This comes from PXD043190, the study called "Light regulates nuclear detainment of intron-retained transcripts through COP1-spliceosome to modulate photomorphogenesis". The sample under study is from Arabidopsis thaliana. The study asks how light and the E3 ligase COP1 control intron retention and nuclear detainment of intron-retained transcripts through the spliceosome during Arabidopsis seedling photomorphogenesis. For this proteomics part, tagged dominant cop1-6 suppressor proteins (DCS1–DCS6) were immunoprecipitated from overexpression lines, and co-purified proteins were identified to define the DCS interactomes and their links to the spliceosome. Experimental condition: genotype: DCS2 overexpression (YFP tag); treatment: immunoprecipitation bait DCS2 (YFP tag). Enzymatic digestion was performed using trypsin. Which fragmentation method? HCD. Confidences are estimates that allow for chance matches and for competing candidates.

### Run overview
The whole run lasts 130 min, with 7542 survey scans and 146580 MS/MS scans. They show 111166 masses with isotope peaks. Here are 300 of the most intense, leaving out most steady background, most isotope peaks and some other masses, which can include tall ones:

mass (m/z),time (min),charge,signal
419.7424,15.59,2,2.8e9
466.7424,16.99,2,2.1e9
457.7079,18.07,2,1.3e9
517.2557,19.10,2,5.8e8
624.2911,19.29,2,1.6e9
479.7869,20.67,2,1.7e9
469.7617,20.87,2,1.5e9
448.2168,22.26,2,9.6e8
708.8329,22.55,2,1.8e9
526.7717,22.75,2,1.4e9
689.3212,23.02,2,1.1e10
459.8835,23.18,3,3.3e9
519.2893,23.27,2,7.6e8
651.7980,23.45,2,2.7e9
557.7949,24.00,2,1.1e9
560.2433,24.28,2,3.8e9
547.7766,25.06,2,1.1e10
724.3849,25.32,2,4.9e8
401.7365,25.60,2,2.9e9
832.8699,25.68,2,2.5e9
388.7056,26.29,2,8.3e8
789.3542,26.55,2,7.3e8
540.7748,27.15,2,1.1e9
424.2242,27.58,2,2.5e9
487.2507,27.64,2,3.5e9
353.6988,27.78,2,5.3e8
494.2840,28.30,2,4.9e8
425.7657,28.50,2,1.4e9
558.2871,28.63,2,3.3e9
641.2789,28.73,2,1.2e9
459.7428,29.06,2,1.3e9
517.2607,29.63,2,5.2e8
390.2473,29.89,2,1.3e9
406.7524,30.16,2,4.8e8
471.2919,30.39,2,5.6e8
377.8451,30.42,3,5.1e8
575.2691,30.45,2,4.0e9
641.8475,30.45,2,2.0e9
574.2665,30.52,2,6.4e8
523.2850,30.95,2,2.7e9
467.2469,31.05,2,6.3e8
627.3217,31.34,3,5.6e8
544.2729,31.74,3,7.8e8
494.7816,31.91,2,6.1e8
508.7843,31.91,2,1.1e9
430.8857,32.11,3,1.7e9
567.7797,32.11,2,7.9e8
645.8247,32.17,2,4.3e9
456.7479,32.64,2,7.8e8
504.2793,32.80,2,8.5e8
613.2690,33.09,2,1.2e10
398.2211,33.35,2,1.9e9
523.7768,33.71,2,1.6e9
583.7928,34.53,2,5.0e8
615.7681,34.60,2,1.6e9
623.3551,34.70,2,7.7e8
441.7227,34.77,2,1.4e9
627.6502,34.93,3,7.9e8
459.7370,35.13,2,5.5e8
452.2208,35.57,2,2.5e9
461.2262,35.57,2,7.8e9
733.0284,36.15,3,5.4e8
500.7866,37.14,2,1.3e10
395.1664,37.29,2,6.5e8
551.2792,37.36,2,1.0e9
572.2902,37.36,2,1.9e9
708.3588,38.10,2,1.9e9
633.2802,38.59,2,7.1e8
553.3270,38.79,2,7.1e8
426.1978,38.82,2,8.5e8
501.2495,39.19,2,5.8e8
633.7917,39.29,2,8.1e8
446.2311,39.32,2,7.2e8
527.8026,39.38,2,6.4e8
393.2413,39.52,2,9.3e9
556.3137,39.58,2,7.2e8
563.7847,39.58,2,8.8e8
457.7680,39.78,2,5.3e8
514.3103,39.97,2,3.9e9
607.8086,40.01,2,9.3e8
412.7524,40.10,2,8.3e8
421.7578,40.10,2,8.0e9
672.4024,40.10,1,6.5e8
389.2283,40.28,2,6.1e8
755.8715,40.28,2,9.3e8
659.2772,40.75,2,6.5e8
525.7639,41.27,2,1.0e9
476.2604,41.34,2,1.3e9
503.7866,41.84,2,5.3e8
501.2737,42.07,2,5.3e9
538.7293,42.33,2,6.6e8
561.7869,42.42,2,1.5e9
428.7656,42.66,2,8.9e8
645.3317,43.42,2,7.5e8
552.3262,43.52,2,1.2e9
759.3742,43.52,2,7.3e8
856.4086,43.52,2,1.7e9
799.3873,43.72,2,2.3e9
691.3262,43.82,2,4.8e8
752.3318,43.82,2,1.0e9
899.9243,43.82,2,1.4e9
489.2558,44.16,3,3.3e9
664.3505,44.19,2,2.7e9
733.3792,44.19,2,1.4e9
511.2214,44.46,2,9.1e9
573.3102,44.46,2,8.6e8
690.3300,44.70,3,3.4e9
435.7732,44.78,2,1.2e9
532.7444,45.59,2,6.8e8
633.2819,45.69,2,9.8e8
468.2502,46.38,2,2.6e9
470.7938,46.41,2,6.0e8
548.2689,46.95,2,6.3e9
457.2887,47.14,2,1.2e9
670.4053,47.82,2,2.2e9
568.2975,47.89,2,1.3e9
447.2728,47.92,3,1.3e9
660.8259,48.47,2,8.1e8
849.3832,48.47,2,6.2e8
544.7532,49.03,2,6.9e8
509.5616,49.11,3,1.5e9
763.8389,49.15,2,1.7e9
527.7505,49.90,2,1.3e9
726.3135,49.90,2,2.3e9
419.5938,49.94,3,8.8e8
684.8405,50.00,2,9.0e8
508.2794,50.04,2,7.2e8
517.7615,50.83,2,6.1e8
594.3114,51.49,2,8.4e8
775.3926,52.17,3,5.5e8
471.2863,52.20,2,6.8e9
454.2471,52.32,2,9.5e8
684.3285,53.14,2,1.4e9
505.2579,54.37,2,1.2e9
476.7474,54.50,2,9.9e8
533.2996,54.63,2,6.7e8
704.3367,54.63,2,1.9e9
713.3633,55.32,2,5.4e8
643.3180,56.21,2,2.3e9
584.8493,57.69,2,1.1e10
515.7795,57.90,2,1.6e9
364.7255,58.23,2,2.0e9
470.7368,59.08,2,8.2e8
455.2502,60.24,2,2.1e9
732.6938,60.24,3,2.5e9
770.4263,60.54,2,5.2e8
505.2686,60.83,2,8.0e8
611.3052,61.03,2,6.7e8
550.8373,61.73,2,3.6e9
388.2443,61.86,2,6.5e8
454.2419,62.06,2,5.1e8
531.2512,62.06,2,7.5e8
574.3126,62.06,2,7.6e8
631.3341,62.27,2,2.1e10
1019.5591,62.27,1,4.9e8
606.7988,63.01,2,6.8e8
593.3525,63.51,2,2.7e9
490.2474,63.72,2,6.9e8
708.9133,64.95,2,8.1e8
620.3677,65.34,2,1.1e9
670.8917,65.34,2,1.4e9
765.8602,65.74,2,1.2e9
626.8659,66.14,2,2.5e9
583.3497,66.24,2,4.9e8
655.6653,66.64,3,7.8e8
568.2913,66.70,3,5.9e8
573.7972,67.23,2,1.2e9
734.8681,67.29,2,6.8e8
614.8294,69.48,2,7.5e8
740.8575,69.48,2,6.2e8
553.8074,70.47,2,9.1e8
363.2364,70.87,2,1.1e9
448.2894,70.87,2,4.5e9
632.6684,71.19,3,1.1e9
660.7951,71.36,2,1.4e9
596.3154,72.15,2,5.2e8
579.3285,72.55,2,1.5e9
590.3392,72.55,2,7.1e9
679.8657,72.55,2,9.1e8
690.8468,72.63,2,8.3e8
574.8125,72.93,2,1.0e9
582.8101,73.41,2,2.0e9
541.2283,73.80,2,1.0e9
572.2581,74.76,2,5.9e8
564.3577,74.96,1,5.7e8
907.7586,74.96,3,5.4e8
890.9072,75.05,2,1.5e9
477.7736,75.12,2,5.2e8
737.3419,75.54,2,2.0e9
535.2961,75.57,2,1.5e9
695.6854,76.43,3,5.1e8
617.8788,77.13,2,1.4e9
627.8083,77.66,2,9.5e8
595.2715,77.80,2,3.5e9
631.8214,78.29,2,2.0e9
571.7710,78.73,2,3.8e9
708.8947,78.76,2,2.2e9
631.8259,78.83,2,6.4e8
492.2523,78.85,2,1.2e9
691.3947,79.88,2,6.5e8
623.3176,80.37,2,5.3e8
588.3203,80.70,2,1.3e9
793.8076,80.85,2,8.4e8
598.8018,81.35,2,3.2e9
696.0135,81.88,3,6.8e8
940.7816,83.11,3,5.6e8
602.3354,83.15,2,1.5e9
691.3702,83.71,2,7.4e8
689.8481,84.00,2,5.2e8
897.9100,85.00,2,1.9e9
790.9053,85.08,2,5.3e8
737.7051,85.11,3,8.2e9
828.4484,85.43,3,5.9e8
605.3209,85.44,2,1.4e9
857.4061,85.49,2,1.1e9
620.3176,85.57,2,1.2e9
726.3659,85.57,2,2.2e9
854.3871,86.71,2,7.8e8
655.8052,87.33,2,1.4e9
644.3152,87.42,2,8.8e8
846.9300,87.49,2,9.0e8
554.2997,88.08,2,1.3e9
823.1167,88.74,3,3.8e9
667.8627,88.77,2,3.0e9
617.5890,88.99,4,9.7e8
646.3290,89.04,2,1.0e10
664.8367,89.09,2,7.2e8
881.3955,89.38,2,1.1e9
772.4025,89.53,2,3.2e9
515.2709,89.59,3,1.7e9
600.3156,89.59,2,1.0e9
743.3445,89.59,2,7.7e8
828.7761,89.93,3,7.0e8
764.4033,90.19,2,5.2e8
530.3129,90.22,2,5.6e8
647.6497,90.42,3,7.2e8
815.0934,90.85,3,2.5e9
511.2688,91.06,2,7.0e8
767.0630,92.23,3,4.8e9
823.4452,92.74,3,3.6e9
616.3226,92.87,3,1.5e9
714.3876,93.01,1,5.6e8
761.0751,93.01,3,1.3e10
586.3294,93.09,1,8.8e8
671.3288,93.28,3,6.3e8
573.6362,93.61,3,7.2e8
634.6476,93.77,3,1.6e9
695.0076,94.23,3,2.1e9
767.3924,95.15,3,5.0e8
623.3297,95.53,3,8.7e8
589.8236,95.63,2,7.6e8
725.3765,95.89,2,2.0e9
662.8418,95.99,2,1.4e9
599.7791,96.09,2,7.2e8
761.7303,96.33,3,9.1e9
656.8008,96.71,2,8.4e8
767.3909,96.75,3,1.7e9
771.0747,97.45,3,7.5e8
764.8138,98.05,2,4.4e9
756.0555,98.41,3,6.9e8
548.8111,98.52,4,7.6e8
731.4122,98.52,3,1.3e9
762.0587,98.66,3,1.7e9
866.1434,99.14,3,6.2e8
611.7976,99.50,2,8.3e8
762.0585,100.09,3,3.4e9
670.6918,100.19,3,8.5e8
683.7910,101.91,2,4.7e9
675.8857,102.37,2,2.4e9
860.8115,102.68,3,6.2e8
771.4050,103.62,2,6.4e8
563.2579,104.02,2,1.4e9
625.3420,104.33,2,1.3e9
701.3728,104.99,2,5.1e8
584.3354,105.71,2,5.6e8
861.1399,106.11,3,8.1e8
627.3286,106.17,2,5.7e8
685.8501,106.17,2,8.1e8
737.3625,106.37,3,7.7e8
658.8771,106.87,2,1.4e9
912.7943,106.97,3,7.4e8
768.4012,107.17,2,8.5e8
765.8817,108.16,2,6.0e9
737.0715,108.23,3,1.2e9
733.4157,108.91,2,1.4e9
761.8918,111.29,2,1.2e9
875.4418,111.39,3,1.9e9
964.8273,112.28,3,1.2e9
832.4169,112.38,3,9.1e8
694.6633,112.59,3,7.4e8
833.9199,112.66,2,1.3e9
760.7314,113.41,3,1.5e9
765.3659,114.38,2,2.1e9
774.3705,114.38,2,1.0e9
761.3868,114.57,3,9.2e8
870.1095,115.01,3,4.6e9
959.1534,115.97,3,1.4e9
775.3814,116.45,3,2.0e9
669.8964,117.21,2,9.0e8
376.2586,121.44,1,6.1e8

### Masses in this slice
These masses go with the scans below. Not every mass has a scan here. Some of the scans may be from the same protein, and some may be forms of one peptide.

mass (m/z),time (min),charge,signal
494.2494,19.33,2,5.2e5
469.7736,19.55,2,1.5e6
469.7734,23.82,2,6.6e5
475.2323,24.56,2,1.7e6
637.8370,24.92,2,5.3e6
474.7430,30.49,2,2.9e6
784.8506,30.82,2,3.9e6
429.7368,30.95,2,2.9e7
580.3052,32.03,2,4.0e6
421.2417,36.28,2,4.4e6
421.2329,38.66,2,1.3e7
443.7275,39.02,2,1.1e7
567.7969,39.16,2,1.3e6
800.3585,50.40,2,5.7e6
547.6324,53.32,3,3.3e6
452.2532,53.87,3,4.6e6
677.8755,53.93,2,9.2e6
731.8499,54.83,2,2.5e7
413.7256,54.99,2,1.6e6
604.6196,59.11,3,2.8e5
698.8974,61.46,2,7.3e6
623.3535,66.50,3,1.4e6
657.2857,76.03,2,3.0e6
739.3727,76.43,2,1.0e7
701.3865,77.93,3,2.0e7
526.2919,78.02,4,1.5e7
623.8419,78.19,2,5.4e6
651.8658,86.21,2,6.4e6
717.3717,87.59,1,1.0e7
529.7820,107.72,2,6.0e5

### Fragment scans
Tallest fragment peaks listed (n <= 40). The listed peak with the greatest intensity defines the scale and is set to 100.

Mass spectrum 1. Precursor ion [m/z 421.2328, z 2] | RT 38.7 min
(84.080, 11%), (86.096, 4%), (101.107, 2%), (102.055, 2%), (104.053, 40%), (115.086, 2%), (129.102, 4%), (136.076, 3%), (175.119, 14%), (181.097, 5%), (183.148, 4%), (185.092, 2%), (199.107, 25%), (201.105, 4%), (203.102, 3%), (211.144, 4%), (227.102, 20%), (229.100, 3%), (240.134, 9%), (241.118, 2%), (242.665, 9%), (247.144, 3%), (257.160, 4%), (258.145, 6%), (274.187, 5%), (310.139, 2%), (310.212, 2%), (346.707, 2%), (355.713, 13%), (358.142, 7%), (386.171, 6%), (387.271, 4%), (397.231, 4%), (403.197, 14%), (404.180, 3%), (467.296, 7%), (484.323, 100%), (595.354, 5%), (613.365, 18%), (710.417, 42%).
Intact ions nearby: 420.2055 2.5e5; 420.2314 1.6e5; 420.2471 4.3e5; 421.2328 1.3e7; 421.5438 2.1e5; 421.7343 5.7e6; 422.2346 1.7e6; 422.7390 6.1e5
Explained peaks: 175.119 -> y1 +R | 274.187 -> y2 +V | 387.271 -> y3 +I | 484.323 -> y4 +P | 242.665 -> y4 2+ | 613.365 -> y5 +E | 710.417 -> y6 +P | 355.713 -> y6 2+ | 229.100 -> b2 +MP | 358.142 -> b3 +E | 257.160 -> y2-NH3 | 467.296 -> y4-NH3 | 595.354 -> y5-H2O | 346.707 -> y6-H2O 2+ | 201.105 -> a2 | 183.148 -> internal PI-CO | 199.107 -> internal PE-CO | 211.144 -> internal PI | 227.102 -> internal PE | 310.212 -> internal PIV | 86.096 -> Imm-L/I | 102.055 -> Imm-E | 104.053 -> Imm-M
Rank 1: MPEPIVR
Certainty: confident
Source protein: Fumarate hydratase 1, mitochondrial (FUM1, P93033) (or a close relative)

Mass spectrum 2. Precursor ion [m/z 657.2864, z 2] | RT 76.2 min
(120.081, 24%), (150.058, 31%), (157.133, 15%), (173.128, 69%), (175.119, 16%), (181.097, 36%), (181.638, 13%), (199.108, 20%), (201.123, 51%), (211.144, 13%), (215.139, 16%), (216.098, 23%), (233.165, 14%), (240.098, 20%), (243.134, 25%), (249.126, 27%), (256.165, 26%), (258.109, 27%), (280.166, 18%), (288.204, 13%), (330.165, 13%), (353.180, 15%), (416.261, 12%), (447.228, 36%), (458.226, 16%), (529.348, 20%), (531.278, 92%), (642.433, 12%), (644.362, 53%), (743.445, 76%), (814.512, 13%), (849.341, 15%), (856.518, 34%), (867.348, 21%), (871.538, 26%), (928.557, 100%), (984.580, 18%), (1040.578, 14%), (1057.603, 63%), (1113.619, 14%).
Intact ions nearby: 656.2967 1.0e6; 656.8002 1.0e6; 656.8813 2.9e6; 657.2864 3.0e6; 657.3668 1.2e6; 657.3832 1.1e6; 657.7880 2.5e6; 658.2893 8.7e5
Explained peaks: 150.058 -> y1 +M | 249.126 -> y2 +V | 447.228 -> y4 +PT | 216.098 -> b2 +SQ | 867.348 -> b8 | 849.341 -> b8-H2O | 120.081 -> Imm-F
Rank 1: SQSSNDTFPTVM
Certainty: probable
Source protein: Fumarate hydratase 1, mitochondrial (FUM1, P93033) (or a close relative)

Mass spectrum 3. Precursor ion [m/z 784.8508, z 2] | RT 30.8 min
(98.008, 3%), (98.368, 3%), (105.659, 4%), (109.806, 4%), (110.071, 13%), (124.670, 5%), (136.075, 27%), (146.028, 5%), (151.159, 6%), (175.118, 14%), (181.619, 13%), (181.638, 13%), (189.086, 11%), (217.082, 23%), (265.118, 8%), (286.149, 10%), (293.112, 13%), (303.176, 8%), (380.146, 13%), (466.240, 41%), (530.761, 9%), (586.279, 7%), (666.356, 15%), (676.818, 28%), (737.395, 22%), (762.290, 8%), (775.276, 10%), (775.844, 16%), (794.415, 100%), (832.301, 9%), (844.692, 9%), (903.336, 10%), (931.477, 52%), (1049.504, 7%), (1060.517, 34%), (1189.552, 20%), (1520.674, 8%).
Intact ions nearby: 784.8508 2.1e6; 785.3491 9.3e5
Explained peaks: 175.118 -> y1 +R | 303.176 -> y2 +Q | 666.356 -> y5 +SYI | 737.395 -> y6 +A | 794.415 -> y7 +G | 931.477 -> y8 +H | 466.240 -> y8 2+ | 1060.517 -> y9 +E | 530.761 -> y9 2+ | 1189.552 -> y10 +E | 676.818 -> y11 2+ +Y | 217.082 -> b2 +SE | 380.146 -> b3 +Y | 775.276 -> b6 +EEH | 832.301 -> b7 +G | 903.336 -> b8 +A | 286.149 -> y2-NH3 | 586.279 -> y10-H2O 2+ | 189.086 -> a2 | 775.844 -> precursor-H2O 2+ | 265.118 -> internal EY-CO | 293.112 -> internal EY | 110.071 -> Imm-H | 136.075 -> Imm-Y
Rank 1: SEYEEHGASYIQR
Certainty: confident
Source protein: Actin-related protein 4 (ARP4, Q84M92)

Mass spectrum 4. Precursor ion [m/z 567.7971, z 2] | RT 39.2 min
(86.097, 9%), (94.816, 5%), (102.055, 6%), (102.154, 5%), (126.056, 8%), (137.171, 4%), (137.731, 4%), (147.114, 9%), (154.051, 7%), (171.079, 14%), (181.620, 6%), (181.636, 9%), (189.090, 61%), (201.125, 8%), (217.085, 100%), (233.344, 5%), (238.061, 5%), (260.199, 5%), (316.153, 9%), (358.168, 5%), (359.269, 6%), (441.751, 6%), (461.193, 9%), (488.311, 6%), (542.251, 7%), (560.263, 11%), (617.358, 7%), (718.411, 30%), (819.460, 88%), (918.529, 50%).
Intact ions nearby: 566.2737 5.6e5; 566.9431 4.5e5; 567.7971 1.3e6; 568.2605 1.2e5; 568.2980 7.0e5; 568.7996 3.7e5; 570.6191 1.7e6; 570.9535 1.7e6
Explained peaks: 147.114 -> y1 +K | 260.199 -> y2 +L | 359.269 -> y3 +V | 488.311 -> y4 +E | 617.358 -> y5 +E | 718.411 -> y6 +T | 819.460 -> y7 +T | 918.529 -> y8 +V | 217.085 -> b2 +SE | 316.153 -> b3 +V | 189.090 -> a2 | 201.125 -> internal VT | 358.168 -> internal EEV | 461.193 -> internal TTEE | 86.097 -> Imm-L/I | 102.055 -> Imm-E
Rank 1: SEVTTEEVLK
Certainty: confident
Source protein: Small ribosomal subunit protein bS18c (At1g07210, Q9LML3)

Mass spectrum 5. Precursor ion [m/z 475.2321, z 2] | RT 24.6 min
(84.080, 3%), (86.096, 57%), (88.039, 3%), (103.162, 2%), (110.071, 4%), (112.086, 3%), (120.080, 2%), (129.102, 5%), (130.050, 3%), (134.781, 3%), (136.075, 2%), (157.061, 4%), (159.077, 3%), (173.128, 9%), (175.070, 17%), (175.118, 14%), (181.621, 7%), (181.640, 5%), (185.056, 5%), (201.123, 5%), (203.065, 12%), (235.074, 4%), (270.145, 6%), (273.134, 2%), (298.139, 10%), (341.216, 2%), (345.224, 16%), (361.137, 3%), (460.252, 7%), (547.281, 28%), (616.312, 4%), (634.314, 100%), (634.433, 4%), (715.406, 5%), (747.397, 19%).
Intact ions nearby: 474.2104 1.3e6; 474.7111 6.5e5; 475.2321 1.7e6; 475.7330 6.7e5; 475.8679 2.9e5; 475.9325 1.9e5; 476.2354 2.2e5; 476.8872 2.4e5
Explained peaks: 175.118 -> y1 +R | 345.224 -> y3 +AV | 460.252 -> y4 +D | 547.281 -> y5 +S | 634.314 -> y6 +S | 747.397 -> y7 +L | 203.065 -> b2 +DS | 185.056 -> b2-H2O | 298.139 -> b3-H2O | 88.039 -> a1 | 175.070 -> a2 | 173.128 -> internal SL-CO | 201.123 -> internal SL | 361.137 -> internal SSDA | 86.096 -> Imm-L/I | 112.086 -> Imm-R-NH3
Rank 1: DSLSSDAVR
Certainty: confident
Source protein: AT5g35440/MOK9_2 (NOT10, Q93ZI7)

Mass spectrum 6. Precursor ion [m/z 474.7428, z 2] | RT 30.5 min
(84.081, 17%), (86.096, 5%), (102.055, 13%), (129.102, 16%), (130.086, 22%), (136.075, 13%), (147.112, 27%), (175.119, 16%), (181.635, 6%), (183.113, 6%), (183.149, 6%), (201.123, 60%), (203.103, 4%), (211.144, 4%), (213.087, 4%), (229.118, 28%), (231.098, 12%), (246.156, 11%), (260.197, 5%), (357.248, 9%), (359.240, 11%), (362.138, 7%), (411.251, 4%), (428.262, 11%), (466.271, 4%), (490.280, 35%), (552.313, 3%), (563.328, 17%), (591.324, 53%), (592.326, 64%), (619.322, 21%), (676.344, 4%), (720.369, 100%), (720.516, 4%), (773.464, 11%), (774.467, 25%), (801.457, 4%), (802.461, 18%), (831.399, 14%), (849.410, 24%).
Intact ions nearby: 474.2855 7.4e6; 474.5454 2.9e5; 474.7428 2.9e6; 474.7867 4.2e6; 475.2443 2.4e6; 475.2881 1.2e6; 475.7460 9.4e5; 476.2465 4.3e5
Explained peaks: 175.119 -> y1 +R | 246.156 -> y2 +A | 359.240 -> y3 +I | 490.280 -> y4 +M | 619.322 -> y5 +E | 720.369 -> y6 +T | 849.410 -> y7 +E | 229.118 -> b2 +VE | 831.399 -> y7-H2O | 201.123 -> a2 | 203.103 -> internal ET-CO | 213.087 -> internal ET-H2O | 231.098 -> internal ET | 362.138 -> internal TEM | 86.096 -> Imm-L/I | 102.055 -> Imm-E
Rank 1: VETEMIAR
Certainty: confident
Source protein: Chorismate synthase, chloroplastic (EMB1144, P57720)
Likely interfering peptide: RALSYPLK (2+), giving 147.112 -> y1 | 260.197 -> y2 | 357.248 -> y3 | 428.262 -> b4 | 591.324 -> b5 | 801.457 -> b7

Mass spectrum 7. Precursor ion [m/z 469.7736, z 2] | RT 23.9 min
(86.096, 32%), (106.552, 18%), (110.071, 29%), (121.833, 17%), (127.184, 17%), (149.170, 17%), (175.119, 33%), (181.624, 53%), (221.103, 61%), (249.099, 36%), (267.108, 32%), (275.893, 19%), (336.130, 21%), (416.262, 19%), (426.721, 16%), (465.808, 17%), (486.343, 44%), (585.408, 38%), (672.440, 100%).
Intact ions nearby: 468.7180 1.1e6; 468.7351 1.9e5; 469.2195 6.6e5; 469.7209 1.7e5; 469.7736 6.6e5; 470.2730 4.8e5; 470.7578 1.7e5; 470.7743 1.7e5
Explained peaks: 175.119 -> y1 +R | 486.343 -> y4 +VLV | 585.408 -> y5 +V | 672.440 -> y6 +S | 267.108 -> b2 +EH | 249.099 -> b2-H2O | 336.130 -> b3-H2O | 86.096 -> Imm-L/I | 110.071 -> Imm-H
Rank 1: EHSVVLVR
Certainty: confident
Source protein: Small ribosomal subunit protein uS12cz/uS12cy (rps12-A, P62126)

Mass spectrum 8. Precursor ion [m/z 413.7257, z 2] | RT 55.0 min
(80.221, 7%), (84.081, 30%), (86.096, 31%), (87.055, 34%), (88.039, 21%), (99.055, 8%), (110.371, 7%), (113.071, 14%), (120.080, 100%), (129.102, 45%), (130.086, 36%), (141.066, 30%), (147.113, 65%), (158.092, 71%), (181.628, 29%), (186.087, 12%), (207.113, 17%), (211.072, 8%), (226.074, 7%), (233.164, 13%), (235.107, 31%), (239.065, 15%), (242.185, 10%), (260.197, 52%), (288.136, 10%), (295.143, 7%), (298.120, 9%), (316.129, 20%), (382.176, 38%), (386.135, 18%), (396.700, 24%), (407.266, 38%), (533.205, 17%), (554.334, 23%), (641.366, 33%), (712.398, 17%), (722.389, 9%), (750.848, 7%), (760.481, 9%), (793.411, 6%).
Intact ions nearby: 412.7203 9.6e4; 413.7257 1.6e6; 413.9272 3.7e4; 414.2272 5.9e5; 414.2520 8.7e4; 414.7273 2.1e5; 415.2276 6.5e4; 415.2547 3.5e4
Explained peaks: 147.113 -> y1 +K | 260.197 -> y2 +L | 407.266 -> y3 +F | 554.334 -> y4 +F | 641.366 -> y5 +S | 712.398 -> y6 +A | 186.087 -> b2 +NA | 129.102 -> y1-H2O | 130.086 -> y1-NH3 | 242.185 -> y2-H2O | 87.055 -> a1 | 158.092 -> a2 | 207.113 -> internal SF-CO | 235.107 -> internal SF | 295.143 -> internal FF | 382.176 -> internal SFF | 84.081 -> Imm-K-NH3 | 86.096 -> Imm-L/I | 120.080 -> Imm-F
Rank 1: NASFFLK
Certainty: confident
Source protein: rRNA 2'-O-methyltransferase fibrillarin 1 (FIB1, Q9FEF8)

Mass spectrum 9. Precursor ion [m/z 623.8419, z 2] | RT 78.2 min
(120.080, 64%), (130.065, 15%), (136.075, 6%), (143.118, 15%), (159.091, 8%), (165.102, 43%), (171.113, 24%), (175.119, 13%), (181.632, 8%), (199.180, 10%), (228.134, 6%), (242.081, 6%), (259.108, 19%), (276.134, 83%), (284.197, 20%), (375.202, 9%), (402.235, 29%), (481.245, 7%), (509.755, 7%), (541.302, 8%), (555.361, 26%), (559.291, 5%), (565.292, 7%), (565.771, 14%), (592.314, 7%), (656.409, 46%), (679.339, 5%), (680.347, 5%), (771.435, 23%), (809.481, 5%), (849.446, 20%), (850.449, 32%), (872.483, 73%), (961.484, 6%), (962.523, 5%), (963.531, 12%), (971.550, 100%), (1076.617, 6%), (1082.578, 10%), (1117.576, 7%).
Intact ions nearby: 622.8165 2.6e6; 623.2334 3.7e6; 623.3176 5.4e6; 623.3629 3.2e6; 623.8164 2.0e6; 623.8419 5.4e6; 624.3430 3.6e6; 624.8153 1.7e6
Explained peaks: 175.119 -> y1 +R | 555.361 -> y5 | 656.409 -> y6 +T | 771.435 -> y7 +D | 872.483 -> y8 +T | 971.550 -> y9 +V | 276.134 -> b2 +FQ | 375.202 -> b3 +V | 1082.578 -> y10-NH3 | 541.302 -> y10-H2O 2+ | 259.108 -> b2-NH3 | 143.118 -> internal GL-CO | 171.113 -> internal GL | 228.134 -> internal QV | 284.197 -> internal GLL | 120.080 -> Imm-F
Rank 1: FQVTDTPGLLR
Certainty: confident
Source protein: P-loop containing nucleoside triphosphate hydrolases superfamily protein (PDE318, A0A1P8AP72)

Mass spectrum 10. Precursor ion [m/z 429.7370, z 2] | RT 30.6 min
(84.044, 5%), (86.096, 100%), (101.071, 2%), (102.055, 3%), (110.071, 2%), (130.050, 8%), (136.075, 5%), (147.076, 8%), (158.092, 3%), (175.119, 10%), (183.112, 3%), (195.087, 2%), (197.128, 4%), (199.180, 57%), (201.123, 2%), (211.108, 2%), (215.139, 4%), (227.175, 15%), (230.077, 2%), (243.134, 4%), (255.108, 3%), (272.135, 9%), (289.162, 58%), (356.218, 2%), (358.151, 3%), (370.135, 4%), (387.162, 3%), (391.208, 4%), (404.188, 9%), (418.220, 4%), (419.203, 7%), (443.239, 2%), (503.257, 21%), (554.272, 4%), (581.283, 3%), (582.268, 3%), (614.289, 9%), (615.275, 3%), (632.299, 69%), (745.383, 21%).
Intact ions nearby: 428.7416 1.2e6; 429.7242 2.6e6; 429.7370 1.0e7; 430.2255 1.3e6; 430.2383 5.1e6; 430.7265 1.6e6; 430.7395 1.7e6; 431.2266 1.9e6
Explained peaks: 175.119 -> y1 +R | 289.162 -> y2 +N | 404.188 -> y3 +D | 503.257 -> y4 +V | 632.299 -> y5 +E | 745.383 -> y6 +L | 227.175 -> b2 +LL | 356.218 -> b3 +E | 158.092 -> y1-NH3 | 272.135 -> y2-NH3 | 387.162 -> y3-NH3 | 614.289 -> y5-H2O | 615.275 -> y5-NH3 | 199.180 -> a2 | 215.139 -> internal LE-CO | 230.077 -> internal DN | 243.134 -> internal LE | 84.044 -> Imm-E-H2O | 86.096 -> Imm-L/I | 102.055 -> Imm-E
Rank 1: LLEVDNR
Certainty: possible
Not ruled out: LIEVDNR (possible)
Source protein: Cytochrome c oxidase subunit 2 (COX2, P93285)

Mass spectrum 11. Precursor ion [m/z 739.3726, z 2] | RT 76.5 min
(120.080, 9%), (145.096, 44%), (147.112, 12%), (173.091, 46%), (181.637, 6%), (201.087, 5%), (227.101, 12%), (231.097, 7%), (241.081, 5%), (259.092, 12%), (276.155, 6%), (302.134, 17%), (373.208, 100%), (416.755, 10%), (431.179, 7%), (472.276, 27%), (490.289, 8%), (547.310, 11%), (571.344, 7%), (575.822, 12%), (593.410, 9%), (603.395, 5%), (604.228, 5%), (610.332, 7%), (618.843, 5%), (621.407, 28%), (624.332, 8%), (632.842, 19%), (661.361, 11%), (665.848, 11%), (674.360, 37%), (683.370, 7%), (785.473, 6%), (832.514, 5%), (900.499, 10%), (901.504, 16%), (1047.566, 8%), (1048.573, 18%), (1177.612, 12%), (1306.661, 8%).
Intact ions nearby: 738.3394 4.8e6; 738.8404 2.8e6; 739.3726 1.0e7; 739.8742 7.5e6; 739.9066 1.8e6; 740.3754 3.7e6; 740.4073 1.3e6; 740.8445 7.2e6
Explained peaks: 147.112 -> y1 +K | 276.155 -> y2 +E | 373.208 -> y3 +P | 472.276 -> y4 +V | 571.344 -> y5 +V | 785.473 -> y7 +TL | 900.499 -> y8 +D | 1047.566 -> y9 +F | 173.091 -> b2 +TA | 302.134 -> b3 +E | 431.179 -> b4 +E | 145.096 -> a2 | 201.087 -> internal AE | 227.101 -> internal PE | 231.097 -> internal EE-CO | 241.081 -> internal EE-H2O | 259.092 -> internal EE | 120.080 -> Imm-F
Rank 1: TAEEFDTLVVPEK
Certainty: confident
Source protein: Fumarate hydratase 1, mitochondrial (FUM1, P93033)

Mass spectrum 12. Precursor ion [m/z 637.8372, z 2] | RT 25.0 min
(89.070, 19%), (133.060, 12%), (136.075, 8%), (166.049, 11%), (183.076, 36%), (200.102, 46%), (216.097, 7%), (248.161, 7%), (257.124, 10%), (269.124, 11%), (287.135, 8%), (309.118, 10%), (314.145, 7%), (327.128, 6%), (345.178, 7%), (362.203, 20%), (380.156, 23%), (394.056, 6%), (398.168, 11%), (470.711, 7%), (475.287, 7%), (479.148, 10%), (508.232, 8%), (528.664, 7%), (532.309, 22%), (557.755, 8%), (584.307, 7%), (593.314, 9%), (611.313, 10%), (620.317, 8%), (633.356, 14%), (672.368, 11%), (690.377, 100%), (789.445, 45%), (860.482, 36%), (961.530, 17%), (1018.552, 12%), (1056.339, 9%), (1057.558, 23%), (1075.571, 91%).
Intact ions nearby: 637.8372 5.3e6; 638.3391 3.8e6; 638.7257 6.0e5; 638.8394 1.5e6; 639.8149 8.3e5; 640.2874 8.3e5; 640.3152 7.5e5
Explained peaks: 248.161 -> y2 +TK | 362.203 -> y3 +N | 475.287 -> y4 +L | 532.309 -> y5 +G | 633.356 -> y6 +T | 690.377 -> y7 +G | 789.445 -> y8 +V | 860.482 -> y9 +A | 961.530 -> y10 +T | 1018.552 -> y11 +G | 1075.571 -> y12 +G | 200.102 -> b2 +AQ | 257.124 -> b3 +G | 314.145 -> b4 +G | 345.178 -> y3-NH3 | 672.368 -> y7-H2O | 1057.558 -> y12-H2O | 593.314 -> y13-H2O 2+ | 183.076 -> b2-NH3 | 398.168 -> b5-NH3 | 216.097 -> internal NT | 287.135 -> internal GGTA
Rank 1: AQGGTAVGTGLNTK
Certainty: confident
Source protein: Fumarate hydratase 1, mitochondrial (FUM1, P93033) (or a close relative)

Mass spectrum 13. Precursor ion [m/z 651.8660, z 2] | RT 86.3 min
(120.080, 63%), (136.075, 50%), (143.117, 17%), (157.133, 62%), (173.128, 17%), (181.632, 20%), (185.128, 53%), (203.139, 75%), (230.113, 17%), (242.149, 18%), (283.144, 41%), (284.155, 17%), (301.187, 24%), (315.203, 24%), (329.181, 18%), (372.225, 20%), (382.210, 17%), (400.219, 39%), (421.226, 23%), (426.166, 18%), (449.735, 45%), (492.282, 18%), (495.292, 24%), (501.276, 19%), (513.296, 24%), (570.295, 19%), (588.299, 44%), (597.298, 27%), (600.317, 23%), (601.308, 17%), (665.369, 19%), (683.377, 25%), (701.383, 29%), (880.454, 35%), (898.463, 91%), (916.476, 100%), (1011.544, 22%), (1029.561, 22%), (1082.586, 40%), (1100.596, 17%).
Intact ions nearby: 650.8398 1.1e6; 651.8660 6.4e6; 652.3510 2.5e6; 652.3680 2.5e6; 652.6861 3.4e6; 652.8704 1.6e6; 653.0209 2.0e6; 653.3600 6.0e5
Explained peaks: 203.139 -> y2 +IA | 588.299 -> b6 | 701.383 -> b7 +I | 916.476 -> b10 +GTG | 1029.561 -> b11 +I | 1100.596 -> b12 +A | 185.128 -> y2-H2O | 683.377 -> b7-H2O | 898.463 -> b10-H2O | 1011.544 -> b11-H2O | 1082.586 -> b12-H2O | 173.128 -> a2 | 242.149 -> internal GIA | 329.181 -> internal TGIG | 400.219 -> internal QTGI
Rank 1: ISTQTGIGTGIAIA
Certainty: probable
Source protein: Triose phosphate/phosphate translocator TPT, chloroplastic (TPT, Q9ZSR7)

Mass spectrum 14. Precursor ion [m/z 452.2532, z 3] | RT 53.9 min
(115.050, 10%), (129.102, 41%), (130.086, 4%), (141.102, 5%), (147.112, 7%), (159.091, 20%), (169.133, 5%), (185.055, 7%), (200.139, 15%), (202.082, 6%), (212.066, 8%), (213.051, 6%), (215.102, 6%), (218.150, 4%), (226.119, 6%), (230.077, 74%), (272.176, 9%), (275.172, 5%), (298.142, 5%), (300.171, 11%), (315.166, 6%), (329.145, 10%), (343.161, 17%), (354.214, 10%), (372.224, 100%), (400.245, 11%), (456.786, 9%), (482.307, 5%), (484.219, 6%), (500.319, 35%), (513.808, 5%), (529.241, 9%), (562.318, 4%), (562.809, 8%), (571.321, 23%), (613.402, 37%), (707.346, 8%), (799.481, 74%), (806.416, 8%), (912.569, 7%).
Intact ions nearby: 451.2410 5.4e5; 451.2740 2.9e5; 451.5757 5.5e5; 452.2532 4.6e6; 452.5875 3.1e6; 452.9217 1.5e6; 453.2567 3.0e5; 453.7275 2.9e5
Explained peaks: 147.112 -> y1 +K | 218.150 -> y2 +A | 275.172 -> y3 +G | 372.224 -> y4 +P | 500.319 -> y5 +K | 613.402 -> y6 +I | 799.481 -> y7 +W | 400.245 -> y7 2+ | 912.569 -> y8 +I | 456.786 -> y8 2+ | 513.808 -> y9 2+ +N | 571.321 -> y10 2+ +D | 115.050 -> b2 +GG | 329.145 -> b4 +VD | 129.102 -> y1-H2O | 130.086 -> y1-NH3 | 200.139 -> y2-H2O | 354.214 -> y4-H2O | 562.318 -> y10-H2O 2+ | 562.809 -> y10-NH3 2+ | 202.082 -> internal DN-CO | 215.102 -> internal VD | 226.119 -> internal PGA | 230.077 -> internal DN | 272.176 -> internal IW-CO | 300.171 -> internal IW | 343.161 -> internal DNI | 529.241 -> internal DNIW | 159.091 -> Imm-W
Rank 1: GGVDNIWIKPGAK
Certainty: confident
Source protein: rRNA 2'-O-methyltransferase fibrillarin 1 (FIB1, Q9FEF8) (or a close relative)

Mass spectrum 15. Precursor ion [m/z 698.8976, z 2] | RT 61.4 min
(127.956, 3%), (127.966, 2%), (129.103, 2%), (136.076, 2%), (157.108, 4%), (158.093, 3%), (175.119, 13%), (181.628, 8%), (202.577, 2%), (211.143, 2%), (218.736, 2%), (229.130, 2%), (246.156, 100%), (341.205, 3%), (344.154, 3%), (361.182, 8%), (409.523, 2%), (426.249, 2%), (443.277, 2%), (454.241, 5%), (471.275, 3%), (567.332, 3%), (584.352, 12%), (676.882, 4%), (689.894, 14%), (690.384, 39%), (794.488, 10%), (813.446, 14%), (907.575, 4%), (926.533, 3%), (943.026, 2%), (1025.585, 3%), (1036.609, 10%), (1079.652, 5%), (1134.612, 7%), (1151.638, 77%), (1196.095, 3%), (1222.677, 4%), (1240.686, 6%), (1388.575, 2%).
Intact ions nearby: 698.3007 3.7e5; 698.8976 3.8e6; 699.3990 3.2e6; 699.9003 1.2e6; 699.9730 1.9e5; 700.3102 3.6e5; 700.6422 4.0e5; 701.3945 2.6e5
Explained peaks: 175.119 -> y1 +R | 246.156 -> y2 +A | 361.182 -> y3 +D | 813.446 -> y7 | 926.533 -> y8 +I | 1240.686 -> y11 +TNV | 584.352 -> b5 | 341.205 -> b6 2+ +P | 794.488 -> b7 +I | 907.575 -> b8 +I | 1036.609 -> b9 +E | 1151.638 -> b10 +D | 1222.677 -> b11 +A | 157.108 -> y1-H2O | 158.093 -> y1-NH3 | 229.130 -> y2-NH3 | 344.154 -> y3-NH3 | 454.241 -> b4-NH3 | 1134.612 -> b10-NH3 | 689.894 -> precursor-H2O 2+ | 690.384 -> precursor-NH3 2+ | 211.143 -> internal IP
Rank 1: RTNVIPIIEDAR
Certainty: confident
Source protein: rRNA 2'-O-methyltransferase fibrillarin 1 (FIB1, Q9FEF8) (or a close relative)

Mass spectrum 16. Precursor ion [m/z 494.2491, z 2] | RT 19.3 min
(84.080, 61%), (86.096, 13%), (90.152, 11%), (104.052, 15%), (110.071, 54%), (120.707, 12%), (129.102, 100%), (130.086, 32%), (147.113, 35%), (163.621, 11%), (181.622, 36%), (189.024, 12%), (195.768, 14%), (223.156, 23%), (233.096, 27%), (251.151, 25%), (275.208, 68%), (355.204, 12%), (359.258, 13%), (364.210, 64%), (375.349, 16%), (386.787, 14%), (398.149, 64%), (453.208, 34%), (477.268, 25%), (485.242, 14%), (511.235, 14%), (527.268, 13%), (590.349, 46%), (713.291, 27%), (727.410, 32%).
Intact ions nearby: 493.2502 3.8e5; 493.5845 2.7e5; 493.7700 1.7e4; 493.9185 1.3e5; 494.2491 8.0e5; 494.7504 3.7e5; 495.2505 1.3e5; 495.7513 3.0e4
Explained peaks: 147.113 -> y1 +K | 275.208 -> y2 +K | 477.268 -> y4 +DS | 251.151 -> b2 +LH | 511.235 -> b4 +EM | 713.291 -> b6 +DS | 129.102 -> y1-H2O | 130.086 -> y1-NH3 | 223.156 -> a2 | 485.242 -> precursor-H2O 2+ | 398.149 -> internal HEM | 84.080 -> Imm-K-NH3 | 86.096 -> Imm-L/I | 104.052 -> Imm-M | 110.071 -> Imm-H
Rank 1: LHEMDSKK
Certainty: possible
Source protein: Pentatricopeptide repeat-containing protein At4g26800 (At4g26800, Q9SZ20), if the peptide is right

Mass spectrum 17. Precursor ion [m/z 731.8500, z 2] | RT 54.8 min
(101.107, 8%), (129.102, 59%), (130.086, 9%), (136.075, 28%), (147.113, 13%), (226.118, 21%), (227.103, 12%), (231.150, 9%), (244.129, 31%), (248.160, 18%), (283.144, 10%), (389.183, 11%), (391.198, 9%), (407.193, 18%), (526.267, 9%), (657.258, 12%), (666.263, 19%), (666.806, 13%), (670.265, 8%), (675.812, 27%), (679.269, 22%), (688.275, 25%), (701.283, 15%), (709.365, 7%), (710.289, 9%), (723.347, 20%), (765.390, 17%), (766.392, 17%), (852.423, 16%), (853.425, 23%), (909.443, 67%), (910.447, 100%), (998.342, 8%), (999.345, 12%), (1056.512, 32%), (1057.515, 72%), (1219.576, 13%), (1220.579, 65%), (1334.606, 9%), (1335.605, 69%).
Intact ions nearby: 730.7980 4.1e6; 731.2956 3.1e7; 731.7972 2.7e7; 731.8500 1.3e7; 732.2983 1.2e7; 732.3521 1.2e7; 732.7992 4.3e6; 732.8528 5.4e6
Explained peaks: none made
Rank 1: not identified

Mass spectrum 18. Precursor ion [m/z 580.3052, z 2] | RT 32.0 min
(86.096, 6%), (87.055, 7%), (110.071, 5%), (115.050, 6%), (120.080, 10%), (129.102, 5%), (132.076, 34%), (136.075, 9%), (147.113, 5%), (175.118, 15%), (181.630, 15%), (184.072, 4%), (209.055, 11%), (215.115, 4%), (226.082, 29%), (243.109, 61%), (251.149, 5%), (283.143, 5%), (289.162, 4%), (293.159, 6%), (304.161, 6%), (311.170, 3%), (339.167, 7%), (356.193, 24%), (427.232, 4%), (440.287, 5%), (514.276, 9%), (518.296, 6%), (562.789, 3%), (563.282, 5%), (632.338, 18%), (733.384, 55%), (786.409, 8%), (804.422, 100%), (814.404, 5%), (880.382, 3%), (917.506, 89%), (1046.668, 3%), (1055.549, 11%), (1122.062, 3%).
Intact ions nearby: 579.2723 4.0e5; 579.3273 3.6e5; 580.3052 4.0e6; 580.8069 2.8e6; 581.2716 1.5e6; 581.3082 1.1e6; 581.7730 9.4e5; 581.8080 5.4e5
Explained peaks: 175.118 -> y1 +R | 304.161 -> y2 +E | 518.296 -> y4 +TL | 632.338 -> y5 +N | 733.384 -> y6 +T | 804.422 -> y7 +A | 917.506 -> y8 +L | 243.109 -> b2 +NQ | 356.193 -> b3 +L | 427.232 -> b4 +A | 786.409 -> y7-H2O | 514.276 -> y9-H2O 2+ | 226.082 -> b2-NH3 | 339.167 -> b3-NH3 | 87.055 -> a1 | 215.115 -> a2 | 86.096 -> Imm-L/I
Rank 1: NQLATNTLER
Certainty: confident
Source protein: Triose phosphate/phosphate translocator TPT, chloroplastic (TPT, Q9ZSR7)

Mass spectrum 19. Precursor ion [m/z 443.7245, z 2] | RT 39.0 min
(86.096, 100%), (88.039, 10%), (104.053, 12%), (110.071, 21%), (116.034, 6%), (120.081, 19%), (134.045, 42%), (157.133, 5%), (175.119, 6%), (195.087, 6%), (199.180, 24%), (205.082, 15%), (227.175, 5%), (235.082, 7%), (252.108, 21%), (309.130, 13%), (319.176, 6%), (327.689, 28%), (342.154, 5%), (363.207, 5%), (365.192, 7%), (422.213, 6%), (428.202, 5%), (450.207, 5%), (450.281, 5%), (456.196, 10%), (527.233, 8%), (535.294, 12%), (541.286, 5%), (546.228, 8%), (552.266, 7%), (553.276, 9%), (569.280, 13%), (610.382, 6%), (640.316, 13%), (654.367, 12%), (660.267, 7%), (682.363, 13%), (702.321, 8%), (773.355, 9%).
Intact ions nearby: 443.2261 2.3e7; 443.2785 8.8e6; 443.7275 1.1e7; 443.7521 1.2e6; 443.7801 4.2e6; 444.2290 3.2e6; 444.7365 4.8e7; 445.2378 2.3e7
Explained peaks: 134.045 -> y1 +D | 205.082 -> y2 +A | 546.228 -> y5 +HGF | 660.267 -> y6 +N | 773.355 -> y7 +L | 227.175 -> b2 +LL | 535.294 -> b5 +NHG | 682.363 -> b6 +F | 116.034 -> y1-H2O | 199.180 -> a2 | 654.367 -> a6 | 195.087 -> internal HG | 252.108 -> internal NH | 309.130 -> internal NHG | 342.154 -> internal HGF | 365.192 -> internal LNH | 422.213 -> internal LNHG | 456.196 -> internal NHGF | 86.096 -> Imm-L/I | 88.039 -> Imm-D | 110.071 -> Imm-H | 120.081 -> Imm-F
Rank 1: LLNHGFAD
Certainty: confident
Source protein: Triose phosphate/phosphate translocator TPT, chloroplastic (TPT, Q9ZSR7)

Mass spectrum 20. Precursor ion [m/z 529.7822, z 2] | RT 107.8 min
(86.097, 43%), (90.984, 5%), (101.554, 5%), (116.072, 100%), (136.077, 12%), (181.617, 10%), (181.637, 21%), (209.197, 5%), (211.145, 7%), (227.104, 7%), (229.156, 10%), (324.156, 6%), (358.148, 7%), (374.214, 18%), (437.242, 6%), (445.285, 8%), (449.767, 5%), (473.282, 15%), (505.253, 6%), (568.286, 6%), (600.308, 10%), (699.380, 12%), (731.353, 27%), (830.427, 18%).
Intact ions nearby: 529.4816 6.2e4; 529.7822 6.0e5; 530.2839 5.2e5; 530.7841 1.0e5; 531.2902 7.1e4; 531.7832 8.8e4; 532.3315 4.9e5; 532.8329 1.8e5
Explained peaks: 116.072 -> y1 +P | 229.156 -> y2 +L | 358.148 -> b3 +MPE | 568.286 -> b5 +PL | 731.353 -> b6 +Y | 830.427 -> b7 +V | 211.145 -> y2-H2O | 473.282 -> y4-H2O | 227.104 -> internal PE | 374.214 -> internal PLY | 437.242 -> internal PEPL | 600.308 -> internal PEPLY | 699.380 -> internal PEPLYV | 86.097 -> Imm-L/I | 136.077 -> Imm-Y
Rank 1: MPEPLYVLP
Certainty: confident
Source protein: Phytanoyl-CoA dioxygenase (PAHX, Q9ZVF6)

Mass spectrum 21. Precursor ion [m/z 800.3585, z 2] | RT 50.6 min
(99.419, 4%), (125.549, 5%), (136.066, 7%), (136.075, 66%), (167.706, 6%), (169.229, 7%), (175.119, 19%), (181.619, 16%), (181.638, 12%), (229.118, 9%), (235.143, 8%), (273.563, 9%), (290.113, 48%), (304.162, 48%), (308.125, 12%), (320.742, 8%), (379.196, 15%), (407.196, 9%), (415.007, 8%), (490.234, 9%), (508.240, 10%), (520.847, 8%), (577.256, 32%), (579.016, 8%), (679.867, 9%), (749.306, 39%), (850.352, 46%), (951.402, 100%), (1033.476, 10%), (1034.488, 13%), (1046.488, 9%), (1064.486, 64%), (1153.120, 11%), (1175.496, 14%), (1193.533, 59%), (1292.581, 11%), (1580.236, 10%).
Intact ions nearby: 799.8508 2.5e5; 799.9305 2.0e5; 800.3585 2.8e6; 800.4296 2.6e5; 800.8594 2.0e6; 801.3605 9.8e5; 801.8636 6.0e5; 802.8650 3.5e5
Explained peaks: 175.119 -> y1 +R | 304.162 -> y2 +E | 577.256 -> y5 +ASD | 749.306 -> y7 +GD | 850.352 -> y8 +T | 951.402 -> y9 +T | 1064.486 -> y10 +L | 1193.533 -> y11 +E | 308.125 -> b3 +GSY | 407.196 -> b4 +V | 290.113 -> b3-H2O | 379.196 -> a4 | 229.118 -> internal VE | 136.075 -> Imm-Y
Rank 1: GSYVELTTGDASDER
Certainty: confident
Source protein: NAD(P)-binding domain-containing protein (C24_LOCUS6187, A0A5S9WTS3)

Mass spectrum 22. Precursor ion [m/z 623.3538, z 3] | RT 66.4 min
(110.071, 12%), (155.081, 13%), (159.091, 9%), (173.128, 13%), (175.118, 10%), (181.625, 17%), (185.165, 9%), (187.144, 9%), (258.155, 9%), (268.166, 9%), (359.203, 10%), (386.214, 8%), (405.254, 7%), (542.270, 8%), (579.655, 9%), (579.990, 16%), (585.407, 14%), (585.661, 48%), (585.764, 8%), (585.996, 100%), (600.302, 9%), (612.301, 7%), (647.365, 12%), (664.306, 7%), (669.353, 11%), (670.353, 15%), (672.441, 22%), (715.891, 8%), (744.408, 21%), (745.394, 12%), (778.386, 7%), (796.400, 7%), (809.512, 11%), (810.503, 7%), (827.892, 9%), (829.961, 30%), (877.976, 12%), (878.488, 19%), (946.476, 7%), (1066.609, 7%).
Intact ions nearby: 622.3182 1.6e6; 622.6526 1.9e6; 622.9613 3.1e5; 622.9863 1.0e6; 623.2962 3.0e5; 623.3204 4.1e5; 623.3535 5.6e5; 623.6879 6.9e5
Compared with scan 7, this peptide measures about 929.51 Da heavier. The peaks in common include scan 7's y1, y5 and y6.
Explained peaks: 175.118 -> y1 +R | 585.407 -> y5 | 672.441 -> y6 +S | 809.512 -> y7 +H | 405.254 -> y7 2+ | 1066.609 -> y9 +QE | 647.365 -> y11 2+ +NL | 715.891 -> y12 2+ +H | 744.408 -> y13 2+ +G | 877.976 -> y16 2+ +PGI | 585.661 -> y16 3+ | 268.166 -> b3 +IPG | 110.071 -> Imm-H | 585.996 -> y16 3+ iso1
Rank 1: IPGIGHNLQEHSVVLVR
Certainty: confident
Source protein: Small ribosomal subunit protein uS12cz/uS12cy (rps12-A, P62126)

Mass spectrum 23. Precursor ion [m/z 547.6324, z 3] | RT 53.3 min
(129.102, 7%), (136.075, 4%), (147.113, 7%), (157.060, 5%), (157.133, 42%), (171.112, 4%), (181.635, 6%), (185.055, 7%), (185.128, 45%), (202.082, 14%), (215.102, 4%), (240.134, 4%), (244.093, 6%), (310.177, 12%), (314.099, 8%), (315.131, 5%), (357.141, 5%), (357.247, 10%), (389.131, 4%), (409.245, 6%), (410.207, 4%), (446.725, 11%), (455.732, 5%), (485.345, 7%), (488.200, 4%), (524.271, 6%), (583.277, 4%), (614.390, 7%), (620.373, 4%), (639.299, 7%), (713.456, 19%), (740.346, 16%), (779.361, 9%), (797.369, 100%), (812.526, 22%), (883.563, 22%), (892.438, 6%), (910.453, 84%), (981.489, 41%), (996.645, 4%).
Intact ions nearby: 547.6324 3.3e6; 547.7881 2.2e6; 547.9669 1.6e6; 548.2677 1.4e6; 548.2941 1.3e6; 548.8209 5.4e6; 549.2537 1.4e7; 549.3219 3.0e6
Explained peaks: 147.113 -> y1 +K | 357.247 -> y3 +PL | 485.345 -> y4 +K | 614.390 -> y5 +E | 713.456 -> y6 +V | 812.526 -> y7 +V | 883.563 -> y8 +A | 996.645 -> y9 +I | 620.373 -> y11 2+ +EN | 202.082 -> b2 +SN | 129.102 -> y1-H2O | 185.055 -> b2-NH3 | 314.099 -> b3-NH3 | 315.131 -> internal NEA
Rank 1: SNEAENIAVVEKPLK
Certainty: confident
Source protein: Isoamylase 1, chloroplastic (ISA1, O04196)

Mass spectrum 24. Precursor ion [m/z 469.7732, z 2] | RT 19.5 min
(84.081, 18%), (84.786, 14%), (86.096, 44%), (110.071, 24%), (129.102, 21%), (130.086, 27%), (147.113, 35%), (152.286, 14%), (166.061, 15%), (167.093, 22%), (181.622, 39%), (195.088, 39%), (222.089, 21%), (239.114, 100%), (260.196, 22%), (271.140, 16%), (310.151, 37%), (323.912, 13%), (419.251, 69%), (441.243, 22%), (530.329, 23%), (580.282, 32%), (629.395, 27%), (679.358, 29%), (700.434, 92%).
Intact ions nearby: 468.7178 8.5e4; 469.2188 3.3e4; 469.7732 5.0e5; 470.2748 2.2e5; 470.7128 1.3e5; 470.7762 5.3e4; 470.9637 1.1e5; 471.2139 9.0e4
Explained peaks: 147.113 -> y1 +K | 260.196 -> y2 +L | 530.329 -> y5 +GNV | 629.395 -> y6 +V | 700.434 -> y7 +A | 419.251 -> y8 2+ +H | 239.114 -> b2 +TH | 310.151 -> b3 +A | 580.282 -> b6 +VGN | 679.358 -> b7 +V | 129.102 -> y1-H2O | 130.086 -> y1-NH3 | 271.140 -> internal VGN | 84.081 -> Imm-K-NH3 | 86.096 -> Imm-L/I | 110.071 -> Imm-H
Rank 1: THAVGNVLK
Certainty: confident
Source protein: Triose phosphate/phosphate translocator TPT, chloroplastic (TPT, Q9ZSR7)

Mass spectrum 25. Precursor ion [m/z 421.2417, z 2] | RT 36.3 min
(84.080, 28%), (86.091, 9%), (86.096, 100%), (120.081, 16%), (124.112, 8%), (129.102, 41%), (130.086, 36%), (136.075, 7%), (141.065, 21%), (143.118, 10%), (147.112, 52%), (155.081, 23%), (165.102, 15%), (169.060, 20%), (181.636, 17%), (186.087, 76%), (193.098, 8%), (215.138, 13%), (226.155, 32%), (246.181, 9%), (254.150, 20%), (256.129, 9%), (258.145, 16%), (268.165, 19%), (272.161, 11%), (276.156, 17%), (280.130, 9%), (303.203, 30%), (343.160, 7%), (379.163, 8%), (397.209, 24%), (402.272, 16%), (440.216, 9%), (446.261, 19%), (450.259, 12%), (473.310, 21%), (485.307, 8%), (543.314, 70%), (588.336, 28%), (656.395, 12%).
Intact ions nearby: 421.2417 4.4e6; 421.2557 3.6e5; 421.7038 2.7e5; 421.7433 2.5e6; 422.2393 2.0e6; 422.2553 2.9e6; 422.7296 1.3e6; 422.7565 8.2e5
Explained peaks: 147.112 -> y1 +K | 246.181 -> y2 +V | 303.203 -> y3 +G | 402.272 -> y4 +V | 473.310 -> y5 +A | 588.336 -> y6 +D | 141.065 -> b2 +GT[-18.0106] | 254.150 -> b3 +L | 440.216 -> b5 +DA | 129.102 -> y1-H2O | 130.086 -> y1-NH3 | 226.155 -> a3 | 343.160 -> internal DAVG | 84.080 -> Imm-K-NH3 | 86.096 -> Imm-L/I
Rank 1: GT[-18.0106]LDAVGVK
Certainty: probable
Source protein: Small ribosomal subunit protein uS12cz/uS12cy (rps12-A, P62126)

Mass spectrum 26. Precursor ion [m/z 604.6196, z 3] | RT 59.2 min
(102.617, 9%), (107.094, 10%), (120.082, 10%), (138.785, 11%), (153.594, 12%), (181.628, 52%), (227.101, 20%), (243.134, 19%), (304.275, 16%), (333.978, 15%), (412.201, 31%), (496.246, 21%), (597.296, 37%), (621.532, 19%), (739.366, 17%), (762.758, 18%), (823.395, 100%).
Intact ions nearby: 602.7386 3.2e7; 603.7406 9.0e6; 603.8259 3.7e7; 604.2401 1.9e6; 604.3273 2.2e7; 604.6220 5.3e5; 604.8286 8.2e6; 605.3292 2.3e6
Explained peaks: 496.246 -> y4 | 597.296 -> y5 +T | 823.395 -> y7 +PE | 412.201 -> y7 2+ | 243.134 -> b2 +IE | 739.366 -> b7-H2O | 227.101 -> internal PE
Rank 1: IEVQTEGMTPETGTYR
Certainty: probable
Source protein: Serine/threonine-protein kinase STY13 (STY13, Q9ZQ31)

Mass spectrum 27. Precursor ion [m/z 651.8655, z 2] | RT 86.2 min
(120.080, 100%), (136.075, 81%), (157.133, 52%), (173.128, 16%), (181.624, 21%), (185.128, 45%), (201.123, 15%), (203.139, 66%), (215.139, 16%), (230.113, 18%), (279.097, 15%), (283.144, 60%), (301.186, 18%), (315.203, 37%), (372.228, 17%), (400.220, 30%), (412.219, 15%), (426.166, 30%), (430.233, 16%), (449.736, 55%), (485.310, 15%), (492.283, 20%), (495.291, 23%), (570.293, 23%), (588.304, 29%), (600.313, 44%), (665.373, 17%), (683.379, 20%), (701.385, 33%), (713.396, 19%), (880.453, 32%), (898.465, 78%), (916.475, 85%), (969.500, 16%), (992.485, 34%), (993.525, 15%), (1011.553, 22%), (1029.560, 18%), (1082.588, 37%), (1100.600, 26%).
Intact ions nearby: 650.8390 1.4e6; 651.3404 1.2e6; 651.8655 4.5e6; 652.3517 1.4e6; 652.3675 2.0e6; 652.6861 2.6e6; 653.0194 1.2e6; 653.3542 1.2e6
The same precursor as scan 13 and at about the same time. Recurring here: scan 13's b6, b7, b10, b11, b12 and y2.
Explained peaks: 203.139 -> y2 +IA | 201.123 -> b2 +IS | 430.233 -> b4 +TQ | 588.304 -> b6 +TG | 701.385 -> b7 +I | 916.475 -> b10 +GTG | 1029.560 -> b11 +I | 1100.600 -> b12 +A | 185.128 -> y2-H2O | 412.219 -> b4-H2O | 570.293 -> b6-H2O | 683.379 -> b7-H2O | 898.465 -> b10-H2O | 1011.553 -> b11-H2O | 1082.588 -> b12-H2O | 173.128 -> a2 | 400.220 -> internal QTGI
Rank 1: ISTQTGIGTGIAIA
Certainty: confident
Source protein: Triose phosphate/phosphate translocator TPT, chloroplastic (TPT, Q9ZSR7)

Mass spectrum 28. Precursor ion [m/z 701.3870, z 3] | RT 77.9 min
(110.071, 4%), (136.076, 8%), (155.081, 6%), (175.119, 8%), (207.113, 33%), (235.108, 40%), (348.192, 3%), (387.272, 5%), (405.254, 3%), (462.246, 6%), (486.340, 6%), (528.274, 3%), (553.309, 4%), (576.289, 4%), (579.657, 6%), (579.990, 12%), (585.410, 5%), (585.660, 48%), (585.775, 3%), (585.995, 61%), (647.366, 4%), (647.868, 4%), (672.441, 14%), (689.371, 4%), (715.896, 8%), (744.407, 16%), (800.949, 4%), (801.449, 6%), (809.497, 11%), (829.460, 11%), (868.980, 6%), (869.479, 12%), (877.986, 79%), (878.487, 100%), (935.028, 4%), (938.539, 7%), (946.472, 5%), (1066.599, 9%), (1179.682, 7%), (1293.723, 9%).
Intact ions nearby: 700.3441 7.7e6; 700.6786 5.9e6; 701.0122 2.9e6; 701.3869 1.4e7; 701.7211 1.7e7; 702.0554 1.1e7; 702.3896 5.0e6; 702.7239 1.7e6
Compared with scan 22, the neutral mass is about 234.10 Da heavier. Recurring here: that scan's y7, y7 2+, y9, y11 2+, y12 2+, y13 2+, y16 2+ and y16 3+.
Explained peaks: 175.119 -> y1 +R | 387.272 -> y3 +LV | 486.340 -> y4 +V | 585.410 -> y5 +V | 672.441 -> y6 +S | 809.497 -> y7 +H | 405.254 -> y7 2+ | 938.539 -> y8 +E | 1066.599 -> y9 +Q | 1179.682 -> y10 +L | 1293.723 -> y11 +N | 647.366 -> y11 2+ | 715.896 -> y12 2+ +H | 744.407 -> y13 2+ +G | 800.949 -> y14 2+ +I | 829.460 -> y15 2+ +G | 877.986 -> y16 2+ +P | 585.660 -> y16 3+ | 235.108 -> b2 +AY | 348.192 -> b3 +I | 868.980 -> y16-H2O 2+ | 869.479 -> y16-NH3 2+ | 207.113 -> a2 | 155.081 -> internal PG | 462.246 -> internal PGIGH | 576.289 -> internal PGIGHN | 110.071 -> Imm-H | 136.076 -> Imm-Y | 585.995 -> y16 3+ iso1 | 647.868 -> y11 2+ iso1 | 801.449 -> y14 2+ iso1 | 878.487 -> y16 2+ iso1
Rank 1: AYIPGIGHNLQEHSVVLVR
Certainty: confident
Source protein: Small ribosomal subunit protein uS12cz/uS12cy (rps12-A, P62126)

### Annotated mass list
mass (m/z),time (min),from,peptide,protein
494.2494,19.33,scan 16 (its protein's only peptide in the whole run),LHEMDSKK (only a guess),"At4g26800, if the peptide is right (rests on one peptide)"
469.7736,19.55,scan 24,THAVGNVLK,TPT
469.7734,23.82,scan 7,EHSVVLVR,rps12-A
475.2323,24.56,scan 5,DSLSSDAVR,NOT10
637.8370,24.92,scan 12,AQGGTAVGTGLNTK,FUM1 (or a close relative)
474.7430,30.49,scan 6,VETEMIAR,EMB1144
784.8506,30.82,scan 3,SEYEEHGASYIQR,ARP4
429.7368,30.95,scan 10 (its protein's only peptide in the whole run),LLEVDNR (I or L uncertain),COX2 (rests on one peptide)
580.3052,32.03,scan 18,NQLATNTLER,TPT
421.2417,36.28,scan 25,GT[-18.0106]LDAVGVK,rps12-A
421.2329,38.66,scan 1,MPEPIVR,FUM1 (or a close relative)
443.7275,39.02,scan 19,LLNHGFAD,TPT
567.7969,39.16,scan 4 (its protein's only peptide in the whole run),SEVTTEEVLK,Small ribosomal subunit protein bS18c (Q9LML3) (rests on one peptide)
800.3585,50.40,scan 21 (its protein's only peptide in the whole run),GSYVELTTGDASDER,NAD(P)-binding domain-containing protein (A0A5S9WTS3) (rests on one peptide)
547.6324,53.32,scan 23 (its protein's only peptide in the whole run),SNEAENIAVVEKPLK,ISA1 (rests on one peptide)
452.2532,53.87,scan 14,GGVDNIWIKPGAK,FIB1 (or a close relative)
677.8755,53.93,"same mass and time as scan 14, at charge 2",GGVDNIWIKPGAK,FIB1 (or a close relative)
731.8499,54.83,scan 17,unknown,-
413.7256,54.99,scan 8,NASFFLK,FIB1
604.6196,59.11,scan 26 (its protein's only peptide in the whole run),IEVQTEGMTPETGTYR,STY13 (rests on one peptide)
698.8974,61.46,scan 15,RTNVIPIIEDAR,FIB1 (or a close relative)
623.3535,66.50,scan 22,IPGIGHNLQEHSVVLVR,rps12-A
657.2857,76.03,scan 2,SQSSNDTFPTVM,FUM1 (or a close relative)
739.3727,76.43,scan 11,TAEEFDTLVVPEK,FUM1
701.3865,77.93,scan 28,AYIPGIGHNLQEHSVVLVR,rps12-A
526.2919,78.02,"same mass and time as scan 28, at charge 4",AYIPGIGHNLQEHSVVLVR,rps12-A
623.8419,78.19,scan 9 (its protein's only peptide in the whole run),FQVTDTPGLLR,PDE318 (rests on one peptide)
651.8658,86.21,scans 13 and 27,ISTQTGIGTGIAIA,TPT
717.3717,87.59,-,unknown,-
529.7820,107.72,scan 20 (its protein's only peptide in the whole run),MPEPLYVLP,PAHX (rests on one peptide)

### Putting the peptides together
- Scans 1, 2, 11 and 12: 4 peptides of Fumarate hydratase 1, mitochondrial (FUM1, P93033). These scans cover residues 70-76, 165-176, 254-267 and 474-486 of its 492 residues. 3 of the peptides could also come from a close relative.
- Scans 7, 22, 25 and 28: 4 peptides of Small ribosomal subunit protein uS12cz/uS12cy (rps12-A, P62126). These scans cover residues 65-83 and 100-108 of its 123 residues.
- Scans 8, 14 and 15: 3 peptides of rRNA 2'-O-methyltransferase fibrillarin 1 (FIB1, Q9FEF8). These scans cover residues 134-146, 191-202 and 233-239 of its 308 residues. 2 of the peptides could also come from a close relative.
- Scans 13, 18, 19, 24 and 27: 4 peptides of Triose phosphate/phosphate translocator TPT, chloroplastic (TPT, Q9ZSR7). These scans cover residues 305-312, 337-346, 351-359 and 375-388 of its 410 residues.